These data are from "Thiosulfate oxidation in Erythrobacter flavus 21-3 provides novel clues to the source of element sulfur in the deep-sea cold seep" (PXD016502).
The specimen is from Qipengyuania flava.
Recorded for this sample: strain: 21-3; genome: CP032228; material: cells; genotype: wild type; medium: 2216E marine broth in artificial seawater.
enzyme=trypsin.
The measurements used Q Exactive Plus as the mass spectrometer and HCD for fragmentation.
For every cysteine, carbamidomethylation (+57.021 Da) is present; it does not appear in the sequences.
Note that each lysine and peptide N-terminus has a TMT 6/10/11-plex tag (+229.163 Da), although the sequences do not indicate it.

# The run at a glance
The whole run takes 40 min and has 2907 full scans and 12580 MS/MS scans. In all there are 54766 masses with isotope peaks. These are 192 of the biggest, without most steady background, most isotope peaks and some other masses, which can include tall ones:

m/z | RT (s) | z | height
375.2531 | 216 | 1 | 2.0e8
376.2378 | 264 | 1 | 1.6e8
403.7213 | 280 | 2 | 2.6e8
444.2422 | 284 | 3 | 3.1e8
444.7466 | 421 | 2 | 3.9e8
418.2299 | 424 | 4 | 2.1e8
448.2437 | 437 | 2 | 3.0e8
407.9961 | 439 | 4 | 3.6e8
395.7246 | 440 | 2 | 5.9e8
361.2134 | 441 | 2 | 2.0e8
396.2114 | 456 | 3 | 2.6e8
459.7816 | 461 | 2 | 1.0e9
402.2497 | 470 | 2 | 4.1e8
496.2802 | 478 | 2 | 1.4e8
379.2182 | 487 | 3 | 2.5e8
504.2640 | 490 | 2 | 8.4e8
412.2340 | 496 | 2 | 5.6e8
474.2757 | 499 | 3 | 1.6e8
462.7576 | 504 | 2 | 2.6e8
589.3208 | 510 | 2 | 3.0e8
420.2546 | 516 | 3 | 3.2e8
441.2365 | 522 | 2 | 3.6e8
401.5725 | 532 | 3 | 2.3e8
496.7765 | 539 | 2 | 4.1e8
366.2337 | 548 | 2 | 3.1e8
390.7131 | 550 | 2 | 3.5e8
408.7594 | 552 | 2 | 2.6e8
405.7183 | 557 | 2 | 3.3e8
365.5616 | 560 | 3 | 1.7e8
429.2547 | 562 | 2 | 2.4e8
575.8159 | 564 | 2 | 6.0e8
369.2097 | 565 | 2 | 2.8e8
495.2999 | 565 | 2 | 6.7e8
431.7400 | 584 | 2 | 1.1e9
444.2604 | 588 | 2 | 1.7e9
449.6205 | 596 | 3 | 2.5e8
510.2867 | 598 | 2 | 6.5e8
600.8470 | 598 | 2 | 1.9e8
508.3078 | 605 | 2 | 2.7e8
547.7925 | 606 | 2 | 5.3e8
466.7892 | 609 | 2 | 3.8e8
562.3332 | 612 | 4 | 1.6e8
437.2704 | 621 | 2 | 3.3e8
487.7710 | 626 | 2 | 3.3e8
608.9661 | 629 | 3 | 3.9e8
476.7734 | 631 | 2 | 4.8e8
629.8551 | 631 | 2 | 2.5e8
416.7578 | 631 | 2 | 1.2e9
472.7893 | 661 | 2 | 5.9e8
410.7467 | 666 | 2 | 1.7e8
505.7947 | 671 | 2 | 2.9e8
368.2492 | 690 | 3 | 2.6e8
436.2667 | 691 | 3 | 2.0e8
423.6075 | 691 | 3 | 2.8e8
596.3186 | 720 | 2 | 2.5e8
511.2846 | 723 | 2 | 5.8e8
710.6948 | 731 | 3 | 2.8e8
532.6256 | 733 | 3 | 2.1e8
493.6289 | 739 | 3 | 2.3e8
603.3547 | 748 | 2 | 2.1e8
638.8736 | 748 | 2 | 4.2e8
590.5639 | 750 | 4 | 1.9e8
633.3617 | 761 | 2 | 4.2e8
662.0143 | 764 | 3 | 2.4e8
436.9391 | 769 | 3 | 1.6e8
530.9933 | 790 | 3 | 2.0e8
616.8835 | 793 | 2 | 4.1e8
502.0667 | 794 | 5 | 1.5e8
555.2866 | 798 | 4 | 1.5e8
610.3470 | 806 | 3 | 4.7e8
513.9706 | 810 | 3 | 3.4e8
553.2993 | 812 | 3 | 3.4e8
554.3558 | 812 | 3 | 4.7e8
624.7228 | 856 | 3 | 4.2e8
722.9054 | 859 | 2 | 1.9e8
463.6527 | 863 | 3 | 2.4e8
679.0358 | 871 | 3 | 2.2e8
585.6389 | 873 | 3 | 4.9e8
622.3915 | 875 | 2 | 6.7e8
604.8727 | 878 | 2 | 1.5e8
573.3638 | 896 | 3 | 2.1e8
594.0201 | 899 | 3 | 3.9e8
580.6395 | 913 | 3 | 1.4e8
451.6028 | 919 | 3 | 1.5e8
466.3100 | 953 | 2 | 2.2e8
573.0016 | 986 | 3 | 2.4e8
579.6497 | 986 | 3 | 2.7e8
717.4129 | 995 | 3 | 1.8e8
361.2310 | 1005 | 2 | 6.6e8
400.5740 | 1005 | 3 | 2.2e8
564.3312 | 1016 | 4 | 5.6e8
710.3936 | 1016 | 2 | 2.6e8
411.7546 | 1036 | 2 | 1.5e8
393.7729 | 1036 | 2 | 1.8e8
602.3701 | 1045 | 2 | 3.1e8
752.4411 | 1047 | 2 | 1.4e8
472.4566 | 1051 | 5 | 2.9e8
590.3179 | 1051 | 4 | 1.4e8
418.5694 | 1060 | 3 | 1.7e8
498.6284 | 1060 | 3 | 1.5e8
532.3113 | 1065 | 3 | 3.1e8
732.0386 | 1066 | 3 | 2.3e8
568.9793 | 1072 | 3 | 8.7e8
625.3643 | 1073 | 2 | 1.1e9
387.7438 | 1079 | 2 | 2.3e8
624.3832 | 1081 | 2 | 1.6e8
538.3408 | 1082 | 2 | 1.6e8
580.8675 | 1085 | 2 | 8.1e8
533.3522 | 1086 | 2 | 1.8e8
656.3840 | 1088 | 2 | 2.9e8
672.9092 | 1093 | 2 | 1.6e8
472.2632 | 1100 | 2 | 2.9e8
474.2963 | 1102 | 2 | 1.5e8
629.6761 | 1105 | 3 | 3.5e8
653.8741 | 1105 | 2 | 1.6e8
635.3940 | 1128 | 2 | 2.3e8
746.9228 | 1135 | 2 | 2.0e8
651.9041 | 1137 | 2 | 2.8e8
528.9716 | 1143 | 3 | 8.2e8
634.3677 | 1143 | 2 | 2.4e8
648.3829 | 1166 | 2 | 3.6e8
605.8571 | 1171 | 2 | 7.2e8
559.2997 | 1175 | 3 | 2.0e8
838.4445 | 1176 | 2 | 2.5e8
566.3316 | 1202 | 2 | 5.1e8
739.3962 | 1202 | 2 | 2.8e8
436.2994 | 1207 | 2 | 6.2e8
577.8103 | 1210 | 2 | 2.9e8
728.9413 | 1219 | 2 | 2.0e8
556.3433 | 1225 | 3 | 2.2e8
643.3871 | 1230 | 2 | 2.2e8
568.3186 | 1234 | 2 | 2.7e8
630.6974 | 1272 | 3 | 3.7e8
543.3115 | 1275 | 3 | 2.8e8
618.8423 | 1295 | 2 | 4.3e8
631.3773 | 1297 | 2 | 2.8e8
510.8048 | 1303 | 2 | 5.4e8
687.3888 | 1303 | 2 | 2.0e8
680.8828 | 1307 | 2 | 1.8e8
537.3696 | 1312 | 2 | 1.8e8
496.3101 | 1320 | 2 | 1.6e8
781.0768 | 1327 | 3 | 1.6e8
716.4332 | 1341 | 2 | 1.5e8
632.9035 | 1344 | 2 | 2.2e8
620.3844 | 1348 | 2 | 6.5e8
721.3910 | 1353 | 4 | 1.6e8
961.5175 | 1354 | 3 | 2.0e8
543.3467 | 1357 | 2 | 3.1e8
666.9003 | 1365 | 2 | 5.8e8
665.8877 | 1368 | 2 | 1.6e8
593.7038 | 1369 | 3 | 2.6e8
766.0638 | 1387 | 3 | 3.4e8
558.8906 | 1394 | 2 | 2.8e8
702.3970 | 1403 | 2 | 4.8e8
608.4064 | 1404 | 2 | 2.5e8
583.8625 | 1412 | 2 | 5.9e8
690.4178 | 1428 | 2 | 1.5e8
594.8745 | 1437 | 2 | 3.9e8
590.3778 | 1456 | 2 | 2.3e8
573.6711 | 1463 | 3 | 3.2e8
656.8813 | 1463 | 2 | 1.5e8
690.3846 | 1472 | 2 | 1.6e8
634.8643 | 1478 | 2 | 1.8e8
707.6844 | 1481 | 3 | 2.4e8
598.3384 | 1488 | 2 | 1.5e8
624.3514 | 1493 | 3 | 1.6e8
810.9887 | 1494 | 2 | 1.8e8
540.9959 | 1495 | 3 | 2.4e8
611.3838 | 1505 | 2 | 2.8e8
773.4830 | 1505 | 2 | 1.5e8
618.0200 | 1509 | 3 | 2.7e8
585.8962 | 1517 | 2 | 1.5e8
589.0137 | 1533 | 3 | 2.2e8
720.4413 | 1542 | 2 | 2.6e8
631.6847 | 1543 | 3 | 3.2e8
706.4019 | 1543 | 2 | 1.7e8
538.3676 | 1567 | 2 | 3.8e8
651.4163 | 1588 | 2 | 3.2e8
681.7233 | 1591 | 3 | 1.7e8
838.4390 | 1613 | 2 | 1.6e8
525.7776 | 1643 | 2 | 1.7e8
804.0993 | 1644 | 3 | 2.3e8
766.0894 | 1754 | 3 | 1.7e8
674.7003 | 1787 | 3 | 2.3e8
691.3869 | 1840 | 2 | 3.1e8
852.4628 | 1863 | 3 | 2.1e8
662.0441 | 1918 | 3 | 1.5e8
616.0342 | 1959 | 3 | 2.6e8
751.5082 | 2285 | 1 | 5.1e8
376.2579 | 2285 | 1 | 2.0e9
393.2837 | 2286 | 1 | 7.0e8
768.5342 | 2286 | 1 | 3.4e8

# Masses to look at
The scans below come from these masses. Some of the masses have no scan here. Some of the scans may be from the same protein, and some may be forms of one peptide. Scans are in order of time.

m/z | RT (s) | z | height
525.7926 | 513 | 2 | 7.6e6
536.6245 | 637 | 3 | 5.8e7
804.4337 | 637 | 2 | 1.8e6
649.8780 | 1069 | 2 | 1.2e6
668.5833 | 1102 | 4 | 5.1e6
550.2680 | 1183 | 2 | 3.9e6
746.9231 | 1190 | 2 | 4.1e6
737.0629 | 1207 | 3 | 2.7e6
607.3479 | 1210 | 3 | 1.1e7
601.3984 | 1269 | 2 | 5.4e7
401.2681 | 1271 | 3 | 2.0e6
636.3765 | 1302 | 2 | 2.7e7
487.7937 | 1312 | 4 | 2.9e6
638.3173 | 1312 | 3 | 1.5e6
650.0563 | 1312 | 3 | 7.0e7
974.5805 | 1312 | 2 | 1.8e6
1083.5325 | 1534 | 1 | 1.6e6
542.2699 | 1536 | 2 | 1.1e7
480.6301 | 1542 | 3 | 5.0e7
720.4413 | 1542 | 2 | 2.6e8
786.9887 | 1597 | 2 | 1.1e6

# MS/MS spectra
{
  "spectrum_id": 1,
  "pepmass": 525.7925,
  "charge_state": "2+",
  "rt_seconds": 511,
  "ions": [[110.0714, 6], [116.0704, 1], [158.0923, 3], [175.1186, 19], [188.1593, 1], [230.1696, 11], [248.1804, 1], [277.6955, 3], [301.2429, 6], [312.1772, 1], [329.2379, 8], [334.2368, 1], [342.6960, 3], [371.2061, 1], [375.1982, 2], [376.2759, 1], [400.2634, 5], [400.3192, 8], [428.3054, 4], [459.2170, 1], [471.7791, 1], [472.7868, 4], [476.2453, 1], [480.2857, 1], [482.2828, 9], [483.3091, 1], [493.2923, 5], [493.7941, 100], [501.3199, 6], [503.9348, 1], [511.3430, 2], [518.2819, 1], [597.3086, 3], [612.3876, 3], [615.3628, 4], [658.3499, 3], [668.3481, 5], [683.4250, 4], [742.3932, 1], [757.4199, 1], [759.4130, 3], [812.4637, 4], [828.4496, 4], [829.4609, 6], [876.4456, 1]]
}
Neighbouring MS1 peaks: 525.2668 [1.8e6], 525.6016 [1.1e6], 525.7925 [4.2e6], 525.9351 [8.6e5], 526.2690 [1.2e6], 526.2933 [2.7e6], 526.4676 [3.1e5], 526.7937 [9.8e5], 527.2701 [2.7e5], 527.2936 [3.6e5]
Assignments:
ion	m/z
y1-NH3	158.0923
y1	175.1186
cleaved tag	230.1696
a1	301.2429
b1	329.2379
y3	375.1982
b2	428.3054
y4-NH3	459.2170
y4	476.2453
p-CH4SO++	493.7941
b3-CH4SO	511.3430
b4-CH4SO	612.3876
y6-CH4SO	658.3499
b5-CH4SO	683.4250
Interpretation: VVM(+15.99)TAER, probable
Protein: Iron-sulfur cluster carrier protein (EKJ_27070, A0A3T1CLQ8, Qipengyuania flava)

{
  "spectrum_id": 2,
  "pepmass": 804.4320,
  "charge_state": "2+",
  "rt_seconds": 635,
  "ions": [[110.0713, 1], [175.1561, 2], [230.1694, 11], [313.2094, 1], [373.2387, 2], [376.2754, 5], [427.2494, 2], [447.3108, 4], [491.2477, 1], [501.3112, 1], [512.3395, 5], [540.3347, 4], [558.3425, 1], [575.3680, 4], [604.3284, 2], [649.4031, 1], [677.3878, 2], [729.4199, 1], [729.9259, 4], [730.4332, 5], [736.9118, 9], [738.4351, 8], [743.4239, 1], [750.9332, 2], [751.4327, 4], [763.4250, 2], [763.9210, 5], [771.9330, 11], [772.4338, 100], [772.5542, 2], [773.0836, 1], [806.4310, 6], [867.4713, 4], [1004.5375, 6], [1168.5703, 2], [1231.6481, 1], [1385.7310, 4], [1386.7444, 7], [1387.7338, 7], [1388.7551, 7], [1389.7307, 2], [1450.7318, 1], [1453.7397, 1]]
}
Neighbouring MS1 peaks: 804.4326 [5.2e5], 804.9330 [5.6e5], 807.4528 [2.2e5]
Assignments:
ion	m/z
H immonium	110.0713
cleaved tag	230.1694
y1	376.2754
b2-CH4SO	427.2494
y2	447.3108
b2	491.2477
b3-CH4SO	540.3347
y3-NH3	558.3425
y3	575.3680
b3	604.3284
b4-CH4SO	677.3878
y4	738.4351
p-CH4SO++	772.4338
b5-CH4SO	806.4310
y5	867.4713
y6	1004.5375
y8	1231.6481
Interpretation: M(+15.99)NIHEYQAK, probable
Protein: Succinate--CoA ligase [ADP-forming] subunit beta (sucC, A0A5P6NEW7, Qipengyuania flava)

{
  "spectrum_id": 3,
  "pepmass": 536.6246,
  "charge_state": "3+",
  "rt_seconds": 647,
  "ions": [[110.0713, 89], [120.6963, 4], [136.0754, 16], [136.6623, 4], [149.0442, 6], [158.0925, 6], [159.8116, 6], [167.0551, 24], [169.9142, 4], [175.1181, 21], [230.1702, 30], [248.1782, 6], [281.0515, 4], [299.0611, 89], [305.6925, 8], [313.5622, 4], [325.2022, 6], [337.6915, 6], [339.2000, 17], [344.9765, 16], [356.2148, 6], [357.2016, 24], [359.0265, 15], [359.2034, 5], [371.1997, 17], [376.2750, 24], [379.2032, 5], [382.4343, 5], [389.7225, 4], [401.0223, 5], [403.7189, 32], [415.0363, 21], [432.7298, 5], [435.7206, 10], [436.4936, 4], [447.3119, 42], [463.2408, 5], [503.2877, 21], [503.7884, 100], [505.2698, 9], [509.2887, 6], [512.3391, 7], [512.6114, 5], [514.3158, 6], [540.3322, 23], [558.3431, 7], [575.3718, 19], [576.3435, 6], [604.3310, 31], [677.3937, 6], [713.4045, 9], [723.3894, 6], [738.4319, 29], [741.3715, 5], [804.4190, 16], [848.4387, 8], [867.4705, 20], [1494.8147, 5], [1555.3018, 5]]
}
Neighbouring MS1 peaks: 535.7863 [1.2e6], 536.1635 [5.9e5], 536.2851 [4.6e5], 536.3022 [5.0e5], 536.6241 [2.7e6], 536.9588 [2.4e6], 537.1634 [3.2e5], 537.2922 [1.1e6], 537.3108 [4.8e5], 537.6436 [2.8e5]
Same neutral mass as scan 2, at another charge and at about the same time. The peaks in common include scan 2's b3, y1, y2, y3, y4 and y5.
Assignments:
ion	m/z
H immonium	110.0713
Y immonium	136.0754
cleaved tag	230.1702
b4++	371.1997
y1	376.2750
b5++	435.7206
y2	447.3119
b3-CH4SO	540.3322
y3-NH3	558.3431
y3	575.3718
a3	576.3435
b3	604.3310
b4-CH4SO	677.3937
y4	738.4319
y5	867.4705
Interpretation: M(+15.99)NIHEYQAK, secure
Protein: Succinate--CoA ligase [ADP-forming] subunit beta (sucC, A0A5P6NEW7, Qipengyuania flava)

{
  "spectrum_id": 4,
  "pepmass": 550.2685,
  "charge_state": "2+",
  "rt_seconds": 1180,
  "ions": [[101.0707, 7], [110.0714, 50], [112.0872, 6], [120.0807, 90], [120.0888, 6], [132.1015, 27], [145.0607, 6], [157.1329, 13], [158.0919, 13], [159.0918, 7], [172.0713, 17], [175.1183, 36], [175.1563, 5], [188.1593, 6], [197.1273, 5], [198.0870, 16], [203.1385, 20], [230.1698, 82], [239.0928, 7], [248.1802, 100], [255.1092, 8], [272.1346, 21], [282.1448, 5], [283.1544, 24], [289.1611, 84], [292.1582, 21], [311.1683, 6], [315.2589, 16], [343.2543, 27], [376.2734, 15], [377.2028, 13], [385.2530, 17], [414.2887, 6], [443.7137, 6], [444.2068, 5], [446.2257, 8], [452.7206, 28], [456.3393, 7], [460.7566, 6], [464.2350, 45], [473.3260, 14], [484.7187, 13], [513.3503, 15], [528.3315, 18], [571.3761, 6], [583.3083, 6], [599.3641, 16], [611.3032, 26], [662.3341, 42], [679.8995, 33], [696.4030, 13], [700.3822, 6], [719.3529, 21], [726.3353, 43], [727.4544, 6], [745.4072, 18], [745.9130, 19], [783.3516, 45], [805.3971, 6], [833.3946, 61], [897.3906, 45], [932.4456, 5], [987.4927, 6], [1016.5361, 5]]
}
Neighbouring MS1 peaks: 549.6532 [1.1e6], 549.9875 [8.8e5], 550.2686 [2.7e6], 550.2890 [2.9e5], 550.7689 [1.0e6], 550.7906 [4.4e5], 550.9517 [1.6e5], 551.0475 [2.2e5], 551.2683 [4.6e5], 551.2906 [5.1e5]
Assignments:
ion	m/z
F immonium	120.0807
y1	132.1015
y2	203.1385
cleaved tag	230.1698
b1	377.2028
b2-H2O	446.2257
b2	464.2350
a3	583.3083
b3	611.3032
b4-CH4SO	662.3341
b5-CH4SO	719.3529
b4	726.3353
b5	783.3516
b6-CH4SO	833.3946
b6	897.3906
Interpretation: M(+15.99)SFDGNAL, secure
Protein: Succinate--CoA ligase [ADP-forming] subunit beta (sucC, A0A5P6NEW7, Qipengyuania flava)

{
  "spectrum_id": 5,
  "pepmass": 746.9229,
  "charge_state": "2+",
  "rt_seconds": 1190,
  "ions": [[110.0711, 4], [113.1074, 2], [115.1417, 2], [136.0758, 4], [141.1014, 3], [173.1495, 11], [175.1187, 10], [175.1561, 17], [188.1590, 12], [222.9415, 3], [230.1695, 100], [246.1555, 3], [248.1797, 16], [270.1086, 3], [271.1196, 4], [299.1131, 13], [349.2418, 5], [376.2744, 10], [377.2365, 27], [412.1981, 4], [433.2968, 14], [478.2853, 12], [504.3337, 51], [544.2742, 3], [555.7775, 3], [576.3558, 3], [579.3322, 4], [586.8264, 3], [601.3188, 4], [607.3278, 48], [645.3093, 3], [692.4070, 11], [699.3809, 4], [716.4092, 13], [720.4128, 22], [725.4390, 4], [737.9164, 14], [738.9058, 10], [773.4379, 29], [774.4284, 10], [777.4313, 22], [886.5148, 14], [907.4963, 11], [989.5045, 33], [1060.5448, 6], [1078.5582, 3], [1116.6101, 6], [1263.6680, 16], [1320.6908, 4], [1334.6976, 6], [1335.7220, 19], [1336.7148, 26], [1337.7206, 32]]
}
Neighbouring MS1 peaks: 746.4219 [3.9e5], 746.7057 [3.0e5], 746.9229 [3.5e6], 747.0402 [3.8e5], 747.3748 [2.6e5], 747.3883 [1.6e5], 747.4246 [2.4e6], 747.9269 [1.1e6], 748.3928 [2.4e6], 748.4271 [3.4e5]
Assignments: -
Interpretation: no reliable match

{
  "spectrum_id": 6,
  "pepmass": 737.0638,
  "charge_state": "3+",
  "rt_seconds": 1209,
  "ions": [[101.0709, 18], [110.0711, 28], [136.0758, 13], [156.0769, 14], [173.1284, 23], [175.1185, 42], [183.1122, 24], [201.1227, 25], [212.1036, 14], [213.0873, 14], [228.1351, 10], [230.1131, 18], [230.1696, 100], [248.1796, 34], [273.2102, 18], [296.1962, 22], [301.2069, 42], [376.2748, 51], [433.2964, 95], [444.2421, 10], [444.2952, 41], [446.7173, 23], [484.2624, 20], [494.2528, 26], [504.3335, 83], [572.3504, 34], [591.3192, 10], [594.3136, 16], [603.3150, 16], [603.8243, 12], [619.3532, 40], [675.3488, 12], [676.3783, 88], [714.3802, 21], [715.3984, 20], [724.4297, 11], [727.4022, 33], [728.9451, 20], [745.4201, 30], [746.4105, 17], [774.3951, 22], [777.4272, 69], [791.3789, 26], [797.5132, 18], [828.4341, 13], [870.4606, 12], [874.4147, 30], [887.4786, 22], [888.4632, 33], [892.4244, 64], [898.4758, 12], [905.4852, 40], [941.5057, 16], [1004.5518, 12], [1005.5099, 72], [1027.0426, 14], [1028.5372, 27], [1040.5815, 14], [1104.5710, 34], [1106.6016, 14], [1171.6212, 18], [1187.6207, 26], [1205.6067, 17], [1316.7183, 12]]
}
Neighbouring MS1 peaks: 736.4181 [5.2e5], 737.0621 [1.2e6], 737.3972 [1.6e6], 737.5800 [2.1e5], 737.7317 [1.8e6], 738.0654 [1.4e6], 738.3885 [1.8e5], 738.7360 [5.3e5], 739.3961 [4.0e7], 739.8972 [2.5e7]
Assignments:
ion	m/z
Q immonium	101.0709
int VT-CO	173.1284
int VT-H2O	183.1122
int VT	201.1227
int QT-H2O	212.1036
int VQ	228.1351
int QT	230.1131
cleaved tag	230.1696
y1	376.2748
y2	433.2964
y7-H2O++	444.2421
y3	504.3335
y4	619.3532
y5	676.3783
y6	777.4272
b5	791.3789
b6-H2O	874.4147
y7-H2O	887.4786
y7-NH3	888.4632
b6	892.4244
y7	905.4852
b7-CH4SO	941.5057
y8	1004.5518
b7	1005.5099
b8-CH4SO	1040.5815
b8	1104.5710
b9-H2O	1187.6207
Interpretation: EM(+15.99)LGN(+0.98)TLVTVQTGDAGK, probable
Protein: Succinate--CoA ligase [ADP-forming] subunit beta (sucC, A0A5P6NEW7, Qipengyuania flava)

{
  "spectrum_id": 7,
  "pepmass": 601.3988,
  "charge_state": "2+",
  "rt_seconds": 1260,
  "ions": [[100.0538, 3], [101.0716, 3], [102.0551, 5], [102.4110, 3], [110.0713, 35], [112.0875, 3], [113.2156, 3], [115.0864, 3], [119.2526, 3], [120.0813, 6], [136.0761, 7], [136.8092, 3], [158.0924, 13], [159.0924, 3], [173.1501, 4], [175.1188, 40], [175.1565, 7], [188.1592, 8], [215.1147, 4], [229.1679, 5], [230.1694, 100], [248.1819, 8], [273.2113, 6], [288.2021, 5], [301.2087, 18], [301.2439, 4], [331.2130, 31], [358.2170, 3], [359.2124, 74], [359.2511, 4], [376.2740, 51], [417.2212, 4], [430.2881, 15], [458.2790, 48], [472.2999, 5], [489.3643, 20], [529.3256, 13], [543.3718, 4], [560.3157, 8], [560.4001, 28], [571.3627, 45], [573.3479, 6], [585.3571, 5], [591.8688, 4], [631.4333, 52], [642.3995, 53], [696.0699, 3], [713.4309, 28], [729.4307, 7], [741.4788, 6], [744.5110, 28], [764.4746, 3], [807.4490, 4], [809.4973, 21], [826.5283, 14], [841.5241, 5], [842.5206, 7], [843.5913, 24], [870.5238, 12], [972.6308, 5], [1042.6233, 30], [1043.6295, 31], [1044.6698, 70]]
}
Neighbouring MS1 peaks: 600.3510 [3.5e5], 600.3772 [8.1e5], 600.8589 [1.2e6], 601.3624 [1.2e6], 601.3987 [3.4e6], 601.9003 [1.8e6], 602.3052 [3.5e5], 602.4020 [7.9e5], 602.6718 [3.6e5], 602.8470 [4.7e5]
Assignments:
ion	m/z
E immonium	102.0551
cleaved tag	230.1694
a1	331.2130
b1	359.2124
y1-NH3	359.2511
y1	376.2740
a2	430.2881
b2	458.2790
y2	489.3643
a3	543.3718
y3	560.4001
b3	571.3627
y4	631.4333
b4	642.3995
b5	713.4309
y5	744.5110
b6	826.5283
y6	843.5913
Interpretation: EVIAALK, secure
Protein: Phosphate-specific transport system accessory protein PhoU (phoU, A0A222EYP7, Qipengyuania flava)

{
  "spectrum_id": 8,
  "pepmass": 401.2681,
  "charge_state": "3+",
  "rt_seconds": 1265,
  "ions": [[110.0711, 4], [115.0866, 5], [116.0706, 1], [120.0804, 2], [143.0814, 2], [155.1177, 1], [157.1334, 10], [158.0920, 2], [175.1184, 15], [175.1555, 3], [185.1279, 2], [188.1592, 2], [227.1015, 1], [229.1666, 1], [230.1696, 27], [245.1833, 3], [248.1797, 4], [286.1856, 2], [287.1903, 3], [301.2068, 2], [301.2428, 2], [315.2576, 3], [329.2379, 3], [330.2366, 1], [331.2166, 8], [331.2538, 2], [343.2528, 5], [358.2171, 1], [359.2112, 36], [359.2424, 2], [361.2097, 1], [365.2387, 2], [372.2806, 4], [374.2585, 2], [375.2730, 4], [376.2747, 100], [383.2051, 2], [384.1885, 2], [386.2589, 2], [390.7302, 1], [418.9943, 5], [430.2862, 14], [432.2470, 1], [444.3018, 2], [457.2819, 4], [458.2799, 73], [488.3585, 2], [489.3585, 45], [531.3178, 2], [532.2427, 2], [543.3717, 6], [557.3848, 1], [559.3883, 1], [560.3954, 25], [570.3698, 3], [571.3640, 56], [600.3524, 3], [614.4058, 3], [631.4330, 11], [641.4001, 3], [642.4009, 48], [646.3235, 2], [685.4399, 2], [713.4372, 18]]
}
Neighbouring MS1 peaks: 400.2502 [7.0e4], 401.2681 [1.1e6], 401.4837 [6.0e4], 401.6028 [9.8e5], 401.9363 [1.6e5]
Same neutral mass as scan 7, in a different charge state and at about the same time. Recurring here: scan 7's b2, b3, b4, b5, y1, y2, y3 and y4.
Assignments:
ion	m/z
int AA-CO	115.0866
int AA	143.0814
int IA-CO	157.1334
int IA	185.1279
cleaved tag	230.1696
y2++	245.1833
a1	331.2166
b1	359.2112
y1	376.2747
a2	430.2862
b2	458.2799
y2	489.3585
a3	543.3717
y3	560.3954
b3	571.3640
y4-NH3	614.4058
y4	631.4330
b4	642.4009
a5	685.4399
b5	713.4372
Interpretation: EVIAALK, secure
Protein: Phosphate-specific transport system accessory protein PhoU (phoU, A0A222EYP7, Qipengyuania flava)

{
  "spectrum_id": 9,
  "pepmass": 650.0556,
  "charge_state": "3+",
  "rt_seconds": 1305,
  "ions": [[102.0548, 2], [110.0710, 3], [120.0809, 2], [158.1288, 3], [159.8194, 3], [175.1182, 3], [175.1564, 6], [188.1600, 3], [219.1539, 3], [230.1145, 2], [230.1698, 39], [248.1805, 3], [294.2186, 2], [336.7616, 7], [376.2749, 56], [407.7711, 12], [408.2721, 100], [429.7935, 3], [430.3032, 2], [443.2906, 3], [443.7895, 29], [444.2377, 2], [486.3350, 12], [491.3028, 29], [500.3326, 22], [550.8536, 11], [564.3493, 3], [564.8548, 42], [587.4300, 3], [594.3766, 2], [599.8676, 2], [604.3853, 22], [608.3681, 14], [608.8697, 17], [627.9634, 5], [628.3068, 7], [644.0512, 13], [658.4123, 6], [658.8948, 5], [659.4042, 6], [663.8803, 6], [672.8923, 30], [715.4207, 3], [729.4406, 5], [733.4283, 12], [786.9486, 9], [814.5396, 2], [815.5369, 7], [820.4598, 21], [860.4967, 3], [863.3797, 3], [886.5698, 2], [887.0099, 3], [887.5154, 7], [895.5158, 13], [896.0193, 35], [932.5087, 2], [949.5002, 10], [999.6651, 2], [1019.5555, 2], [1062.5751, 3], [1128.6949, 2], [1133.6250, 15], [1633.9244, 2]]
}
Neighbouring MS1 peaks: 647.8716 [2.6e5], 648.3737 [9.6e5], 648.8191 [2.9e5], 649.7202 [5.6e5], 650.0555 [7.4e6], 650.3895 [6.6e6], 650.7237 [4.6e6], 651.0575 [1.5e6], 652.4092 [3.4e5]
Assignments:
ion	m/z
E immonium	102.0548
cleaved tag	230.1698
b1++	294.2186
y1	376.2749
b3++	408.2721
b4++	443.7895
y2	491.3028
b5++	500.3326
b6++	564.8548
b1	587.4300
y3	604.3853
b7++	608.3681
b7++ iso1	608.8697
p-H2O+++	644.0512
b8-H2O++	663.8803
b8++	672.8923
y4-H2O	715.4207
b9++	729.4406
y4	733.4283
b10++	786.9486
b3	815.5369
y5	820.4598
b4	886.5698
y6	949.5002
b5	999.6651
y7	1062.5751
b6	1128.6949
y8	1133.6250
Interpretation: KIDALESEIDK, secure
Protein: Phosphate-specific transport system accessory protein PhoU (phoU, A0A222EYP7, Qipengyuania flava)

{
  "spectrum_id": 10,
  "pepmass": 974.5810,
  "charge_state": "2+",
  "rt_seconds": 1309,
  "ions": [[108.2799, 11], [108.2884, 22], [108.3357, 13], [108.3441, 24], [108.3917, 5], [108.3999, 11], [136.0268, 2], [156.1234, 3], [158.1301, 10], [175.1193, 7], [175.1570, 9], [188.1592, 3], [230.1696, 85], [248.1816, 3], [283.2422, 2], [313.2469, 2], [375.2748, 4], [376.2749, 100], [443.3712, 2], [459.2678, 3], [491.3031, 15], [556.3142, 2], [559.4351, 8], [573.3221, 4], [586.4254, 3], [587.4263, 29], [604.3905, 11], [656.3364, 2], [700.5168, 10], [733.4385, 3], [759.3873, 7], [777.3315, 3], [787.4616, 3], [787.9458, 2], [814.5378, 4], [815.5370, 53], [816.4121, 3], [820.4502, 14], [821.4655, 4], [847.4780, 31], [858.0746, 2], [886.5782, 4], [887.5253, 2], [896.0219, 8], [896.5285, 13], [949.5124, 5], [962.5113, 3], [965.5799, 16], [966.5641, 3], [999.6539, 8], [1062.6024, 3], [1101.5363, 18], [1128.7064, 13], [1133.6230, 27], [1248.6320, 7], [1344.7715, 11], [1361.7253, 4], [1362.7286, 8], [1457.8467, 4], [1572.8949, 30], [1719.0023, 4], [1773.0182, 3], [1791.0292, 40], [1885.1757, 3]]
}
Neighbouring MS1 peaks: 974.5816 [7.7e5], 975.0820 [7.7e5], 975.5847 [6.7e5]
The same neutral mass as scan 9, in a different charge state and at about the same time. The peaks in common include scan 9's b6, y1, y2, y3, y4, y5, y6 and y8.
Assignments:
ion	m/z
cleaved tag	230.1696
y1	376.2749
y2	491.3031
a1	559.4351
b1	587.4263
y3	604.3905
b2	700.5168
y4	733.4385
b3	815.5370
y5	820.4502
b4	886.5782
y6	949.5124
p-H2O++	965.5799
b5	999.6539
y7	1062.6024
b6	1128.7064
y8	1133.6230
y9	1248.6320
b8	1344.7715
y10	1361.7253
b9	1457.8467
b10	1572.8949
Interpretation: KIDALESEIDK, secure
Protein: Phosphate-specific transport system accessory protein PhoU (phoU, A0A222EYP7, Qipengyuania flava)

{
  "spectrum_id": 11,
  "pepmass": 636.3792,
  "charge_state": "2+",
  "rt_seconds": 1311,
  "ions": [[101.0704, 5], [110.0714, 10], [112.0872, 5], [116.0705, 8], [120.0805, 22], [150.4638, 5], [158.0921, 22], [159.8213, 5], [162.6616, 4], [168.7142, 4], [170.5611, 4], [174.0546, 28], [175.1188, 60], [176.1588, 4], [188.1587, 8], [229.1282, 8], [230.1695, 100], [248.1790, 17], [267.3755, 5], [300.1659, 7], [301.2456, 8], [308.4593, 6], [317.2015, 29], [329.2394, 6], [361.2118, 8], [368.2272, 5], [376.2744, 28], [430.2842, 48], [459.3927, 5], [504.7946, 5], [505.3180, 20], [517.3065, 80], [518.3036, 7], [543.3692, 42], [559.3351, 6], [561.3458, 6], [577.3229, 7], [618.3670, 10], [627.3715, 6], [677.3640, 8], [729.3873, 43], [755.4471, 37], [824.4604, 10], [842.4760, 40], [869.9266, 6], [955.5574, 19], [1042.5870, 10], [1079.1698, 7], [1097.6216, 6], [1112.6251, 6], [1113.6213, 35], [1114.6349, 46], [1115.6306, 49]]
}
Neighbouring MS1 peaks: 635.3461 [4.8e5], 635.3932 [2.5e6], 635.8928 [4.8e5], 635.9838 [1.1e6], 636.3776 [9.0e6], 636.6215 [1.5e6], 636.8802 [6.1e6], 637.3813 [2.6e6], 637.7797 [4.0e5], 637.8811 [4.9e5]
Assignments:
ion	m/z
R-NH3 immonium	112.0872
y1-NH3	158.0921
y1	175.1188
y2-NH3	229.1282
cleaved tag	230.1695
y3-NH3	300.1659
b1	317.2015
b2	430.2842
y5	517.3065
b3	543.3692
p-H2O++	627.3715
y7	729.3873
b5	755.4471
b6-H2O	824.4604
b6	842.4760
b7	955.5574
b9	1097.6216
Interpretation: SLLPDSLAAR, secure
Protein: Iron-sulfur cluster carrier protein (EKJ_27070, A0A3T1CLQ8, Qipengyuania flava)

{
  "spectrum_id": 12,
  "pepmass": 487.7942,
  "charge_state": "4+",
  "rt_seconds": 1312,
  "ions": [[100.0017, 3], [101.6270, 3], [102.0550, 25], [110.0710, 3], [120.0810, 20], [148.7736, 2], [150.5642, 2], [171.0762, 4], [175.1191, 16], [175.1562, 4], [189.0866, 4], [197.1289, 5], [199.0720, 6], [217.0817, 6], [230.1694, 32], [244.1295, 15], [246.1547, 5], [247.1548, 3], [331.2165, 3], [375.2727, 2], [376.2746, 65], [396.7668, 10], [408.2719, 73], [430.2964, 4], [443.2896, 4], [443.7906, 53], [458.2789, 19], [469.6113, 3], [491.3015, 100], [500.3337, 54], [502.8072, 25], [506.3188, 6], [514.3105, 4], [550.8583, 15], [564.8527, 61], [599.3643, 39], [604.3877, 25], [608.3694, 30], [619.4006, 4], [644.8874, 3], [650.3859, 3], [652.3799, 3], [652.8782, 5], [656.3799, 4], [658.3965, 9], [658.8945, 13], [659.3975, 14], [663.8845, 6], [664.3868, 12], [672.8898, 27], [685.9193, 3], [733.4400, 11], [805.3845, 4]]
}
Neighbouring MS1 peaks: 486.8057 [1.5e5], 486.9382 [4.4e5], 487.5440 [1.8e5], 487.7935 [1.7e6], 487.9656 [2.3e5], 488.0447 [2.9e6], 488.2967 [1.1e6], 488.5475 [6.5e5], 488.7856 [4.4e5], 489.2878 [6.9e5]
Same neutral mass as scan 10, in a different charge state and at about the same time. Shared peaks include scan 10's y1, y2 and y3.
Assignments:
ion	m/z
E immonium	102.0550
int ES-CO	189.0866
int ES-H2O	199.0720
int ES	217.0817
cleaved tag	230.1694
y2++	246.1547
y1	376.2746
b3++	408.2719
b4++	443.7906
y2	491.3015
b5++	500.3337
b6++	564.8527
b7-H2O++	599.3643
y3	604.3877
b7++	608.3694
b8-H2O++	663.8845
b8++	672.8898
Interpretation: KIDALESEIDK, secure
Protein: Phosphate-specific transport system accessory protein PhoU (phoU, A0A222EYP7, Qipengyuania flava)

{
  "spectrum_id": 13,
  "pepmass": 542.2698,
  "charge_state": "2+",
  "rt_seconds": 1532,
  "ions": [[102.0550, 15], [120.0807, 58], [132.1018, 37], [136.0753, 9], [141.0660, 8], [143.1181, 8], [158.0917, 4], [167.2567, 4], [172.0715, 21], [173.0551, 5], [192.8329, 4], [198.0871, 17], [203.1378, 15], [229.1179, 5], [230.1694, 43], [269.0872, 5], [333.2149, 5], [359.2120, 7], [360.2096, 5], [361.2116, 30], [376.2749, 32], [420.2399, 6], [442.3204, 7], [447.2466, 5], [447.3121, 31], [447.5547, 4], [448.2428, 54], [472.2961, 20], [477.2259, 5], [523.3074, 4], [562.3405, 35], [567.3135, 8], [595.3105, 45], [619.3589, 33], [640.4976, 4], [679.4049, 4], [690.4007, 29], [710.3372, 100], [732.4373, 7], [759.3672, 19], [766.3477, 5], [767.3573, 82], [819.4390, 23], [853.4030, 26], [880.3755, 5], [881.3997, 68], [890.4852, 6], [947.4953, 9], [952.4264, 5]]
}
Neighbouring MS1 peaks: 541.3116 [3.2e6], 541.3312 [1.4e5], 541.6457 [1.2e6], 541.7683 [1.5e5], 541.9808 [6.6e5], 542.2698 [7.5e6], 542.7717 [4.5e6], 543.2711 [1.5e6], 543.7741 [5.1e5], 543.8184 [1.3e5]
Compared with scan 4, this peptide measures about 16.00 Da lighter. Recurring here: scan 4's y1 and y2. Moved by the same mass: scan 4's b1 to 361.2116, b2 to 448.2428, b3 to 595.3105, b4 to 710.3372, b5 to 767.3573.
Assignments:
ion	m/z
F immonium	120.0807
y1	132.1018
int GN	172.0715
int DG	173.0551
y2	203.1378
cleaved tag	230.1694
a1	333.2149
b1	361.2116
b2	448.2428
a3	567.3135
b3	595.3105
b4	710.3372
b5	767.3573
a6	853.4030
b6	881.3997
Interpretation: MSFDGNAL, secure
Protein: Succinate--CoA ligase [ADP-forming] subunit beta (sucC, A0A5P6NEW7, Qipengyuania flava)

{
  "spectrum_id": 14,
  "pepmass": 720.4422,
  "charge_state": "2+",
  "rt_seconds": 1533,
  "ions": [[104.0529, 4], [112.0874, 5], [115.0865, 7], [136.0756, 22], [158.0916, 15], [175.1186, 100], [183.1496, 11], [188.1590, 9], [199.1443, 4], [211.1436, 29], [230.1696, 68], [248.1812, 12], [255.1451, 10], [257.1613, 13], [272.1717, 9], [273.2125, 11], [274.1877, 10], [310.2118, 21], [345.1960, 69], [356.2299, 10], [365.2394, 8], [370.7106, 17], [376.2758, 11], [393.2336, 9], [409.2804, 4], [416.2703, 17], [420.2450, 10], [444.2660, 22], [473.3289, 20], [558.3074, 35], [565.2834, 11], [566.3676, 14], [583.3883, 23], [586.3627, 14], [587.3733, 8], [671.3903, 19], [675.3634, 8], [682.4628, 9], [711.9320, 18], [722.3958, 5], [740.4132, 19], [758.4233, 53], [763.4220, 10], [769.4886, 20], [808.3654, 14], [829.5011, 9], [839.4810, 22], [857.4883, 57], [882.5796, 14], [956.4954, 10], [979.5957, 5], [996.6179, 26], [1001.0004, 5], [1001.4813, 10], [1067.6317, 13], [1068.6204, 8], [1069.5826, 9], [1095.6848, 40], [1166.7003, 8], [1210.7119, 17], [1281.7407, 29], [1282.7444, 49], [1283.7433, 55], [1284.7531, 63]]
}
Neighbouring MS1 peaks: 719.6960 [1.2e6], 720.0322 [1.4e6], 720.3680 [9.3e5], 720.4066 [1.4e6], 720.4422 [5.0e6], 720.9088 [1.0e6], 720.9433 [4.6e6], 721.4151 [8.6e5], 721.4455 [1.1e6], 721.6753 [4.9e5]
Assignments:
ion	m/z
R-NH3 immonium	112.0874
y1-NH3	158.0916
y1	175.1186
int PL-CO	183.1496
int VV	199.1443
int PL	211.1436
cleaved tag	230.1696
y2-NH3	257.1613
y2	274.1877
int VPL	310.2118
b1	345.1960
y3-NH3	356.2299
int VPLV	409.2804
a2	416.2703
b2	444.2660
b3	558.3074
y5-NH3	566.3676
y5	583.3883
b4	671.3903
y6	682.4628
p-NH3++	711.9320
b5-H2O	740.4132
b5	758.4233
y7	769.4886
a6	829.5011
b6-H2O	839.4810
b6	857.4883
y8	882.5796
y9-NH3	979.5957
y9	996.6179
b8	1067.6317
y10	1095.6848
b9	1166.7003
Interpretation: DVNLSVPLVVR, secure
Protein: Succinate--CoA ligase [ADP-forming] subunit beta (sucC, A0A5P6NEW7, Qipengyuania flava)

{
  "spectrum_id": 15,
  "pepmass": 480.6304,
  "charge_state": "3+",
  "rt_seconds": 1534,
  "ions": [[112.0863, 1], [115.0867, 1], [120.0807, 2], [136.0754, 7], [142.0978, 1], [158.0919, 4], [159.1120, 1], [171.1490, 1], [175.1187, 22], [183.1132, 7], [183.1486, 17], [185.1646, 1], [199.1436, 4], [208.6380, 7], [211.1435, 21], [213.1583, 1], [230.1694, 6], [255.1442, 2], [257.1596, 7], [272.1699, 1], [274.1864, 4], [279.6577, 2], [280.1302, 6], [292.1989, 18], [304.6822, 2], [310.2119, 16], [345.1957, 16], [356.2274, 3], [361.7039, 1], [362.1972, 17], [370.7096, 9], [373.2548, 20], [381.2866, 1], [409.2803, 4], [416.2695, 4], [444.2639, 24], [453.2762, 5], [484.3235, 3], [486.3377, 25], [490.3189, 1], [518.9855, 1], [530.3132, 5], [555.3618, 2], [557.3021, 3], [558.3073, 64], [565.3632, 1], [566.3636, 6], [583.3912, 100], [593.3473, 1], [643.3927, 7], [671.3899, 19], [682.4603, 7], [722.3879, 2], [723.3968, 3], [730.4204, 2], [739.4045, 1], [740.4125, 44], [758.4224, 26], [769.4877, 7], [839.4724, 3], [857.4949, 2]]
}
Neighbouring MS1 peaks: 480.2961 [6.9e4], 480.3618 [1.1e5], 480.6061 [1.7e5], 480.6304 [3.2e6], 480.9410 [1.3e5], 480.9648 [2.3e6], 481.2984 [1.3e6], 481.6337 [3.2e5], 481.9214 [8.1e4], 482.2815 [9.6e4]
Same neutral mass as scan 14, in a different charge state and at about the same time. The peaks in common include that scan's b4, b5, b6, y1, y2, y5, y6 and y7.
Assignments:
ion	m/z
R-NH3 immonium	112.0863
y1-NH3	158.0919
int VV-CO	171.1490
y1	175.1187
int PL-CO	183.1486
int LV-CO	185.1646
int VV	199.1436
int PL	211.1435
int LV	213.1583
cleaved tag	230.1694
y2-NH3	257.1596
y2	274.1864
y5++	292.1989
int VPL	310.2119
b1	345.1957
y3-NH3	356.2274
y3	373.2548
int VPLV	409.2803
a2	416.2695
b2	444.2639
y4	486.3377
a3	530.3132
b3	558.3073
y5-NH3	566.3636
y5	583.3912
a4	643.3927
b4	671.3899
y6	682.4603
b5-H2O	740.4125
b5	758.4224
y7	769.4877
b6-H2O	839.4724
b6	857.4949
Interpretation: DVNLSVPLVVR, secure
Protein: Succinate--CoA ligase [ADP-forming] subunit beta (sucC, A0A5P6NEW7, Qipengyuania flava)

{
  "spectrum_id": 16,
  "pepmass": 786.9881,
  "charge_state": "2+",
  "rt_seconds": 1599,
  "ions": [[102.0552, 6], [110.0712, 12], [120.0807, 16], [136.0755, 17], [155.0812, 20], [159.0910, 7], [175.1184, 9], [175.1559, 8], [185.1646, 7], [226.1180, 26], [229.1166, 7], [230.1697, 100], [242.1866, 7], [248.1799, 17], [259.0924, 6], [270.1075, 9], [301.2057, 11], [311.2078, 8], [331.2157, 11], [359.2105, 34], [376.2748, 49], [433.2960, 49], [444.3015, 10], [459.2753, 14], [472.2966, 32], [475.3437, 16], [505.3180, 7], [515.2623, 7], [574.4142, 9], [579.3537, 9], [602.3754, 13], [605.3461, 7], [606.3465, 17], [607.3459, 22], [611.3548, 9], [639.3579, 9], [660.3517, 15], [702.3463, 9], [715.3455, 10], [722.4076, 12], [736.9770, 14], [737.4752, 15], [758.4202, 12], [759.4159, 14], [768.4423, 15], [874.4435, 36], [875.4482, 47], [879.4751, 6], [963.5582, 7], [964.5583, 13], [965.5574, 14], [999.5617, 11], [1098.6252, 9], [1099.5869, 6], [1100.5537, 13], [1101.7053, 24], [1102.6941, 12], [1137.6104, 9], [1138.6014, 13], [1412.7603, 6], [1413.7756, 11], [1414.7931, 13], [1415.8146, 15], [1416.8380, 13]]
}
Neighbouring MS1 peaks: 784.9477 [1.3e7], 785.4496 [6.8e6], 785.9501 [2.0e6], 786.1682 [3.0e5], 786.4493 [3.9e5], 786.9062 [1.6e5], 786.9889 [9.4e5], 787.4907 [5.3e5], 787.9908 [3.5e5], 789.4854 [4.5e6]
Assignments:
ion	m/z
Y immonium	136.0755
cleaved tag	230.1697
a1	331.2157
b1	359.2105
y1	376.2748
a2	444.3015
b2	472.2966
y2	475.3437
y3	574.4142
y4	737.4752
b7	999.5617
b8	1098.6252
y8	1101.7053
Interpretation: Q(+0.98)LPGPLYVVK, secure
Protein: Succinate--CoA ligase [ADP-forming] subunit beta (sucC, A0A5P6NEW7, Qipengyuania flava)

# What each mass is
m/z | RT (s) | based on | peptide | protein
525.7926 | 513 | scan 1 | VVM(+15.99)TAER | Iron-sulfur cluster carrier protein (A0A3T1CLQ8)
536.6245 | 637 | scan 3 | M(+15.99)NIHEYQAK | sucC
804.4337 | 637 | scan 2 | M(+15.99)NIHEYQAK | sucC
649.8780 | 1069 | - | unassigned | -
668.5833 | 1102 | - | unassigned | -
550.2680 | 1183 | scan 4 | M(+15.99)SFDGNAL | sucC
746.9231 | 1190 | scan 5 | unassigned | -
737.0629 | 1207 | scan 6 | EM(+15.99)LGN(+0.98)TLVTVQTGDAGK | sucC
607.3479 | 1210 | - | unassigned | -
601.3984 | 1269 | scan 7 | EVIAALK | phoU
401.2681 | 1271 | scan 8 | EVIAALK | phoU
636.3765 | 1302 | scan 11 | SLLPDSLAAR | Iron-sulfur cluster carrier protein (A0A3T1CLQ8)
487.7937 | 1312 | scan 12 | KIDALESEIDK | phoU
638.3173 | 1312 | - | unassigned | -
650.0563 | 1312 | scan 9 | KIDALESEIDK | phoU
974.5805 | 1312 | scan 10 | KIDALESEIDK | phoU
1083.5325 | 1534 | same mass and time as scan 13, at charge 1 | MSFDGNAL | sucC
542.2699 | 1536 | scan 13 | MSFDGNAL | sucC
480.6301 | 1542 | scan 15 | DVNLSVPLVVR | sucC
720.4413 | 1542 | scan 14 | DVNLSVPLVVR | sucC
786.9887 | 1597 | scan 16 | Q(+0.98)LPGPLYVVK | sucC

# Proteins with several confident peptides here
- Scans 1 and 11: 2 peptides of Iron-sulfur cluster carrier protein (EKJ_27070, A0A3T1CLQ8, Qipengyuania flava). These scans cover residues 8-17 and 64-70 of its 320 residues.
- Scans 2, 3, 4, 6, 13, 14, 15 and 16: 5 peptides of Succinate--CoA ligase [ADP-forming] subunit beta (sucC, A0A5P6NEW7, Qipengyuania flava). These scans cover residues 20-28, 56-65, 104-120, 245-252 and 367-377 of its 418 residues.
- Scans 7, 8, 9, 10 and 12: 2 peptides of Phosphate-specific transport system accessory protein PhoU (phoU, A0A222EYP7, Qipengyuania flava). These scans cover residues 55-65 and 83-89 of its 223 residues.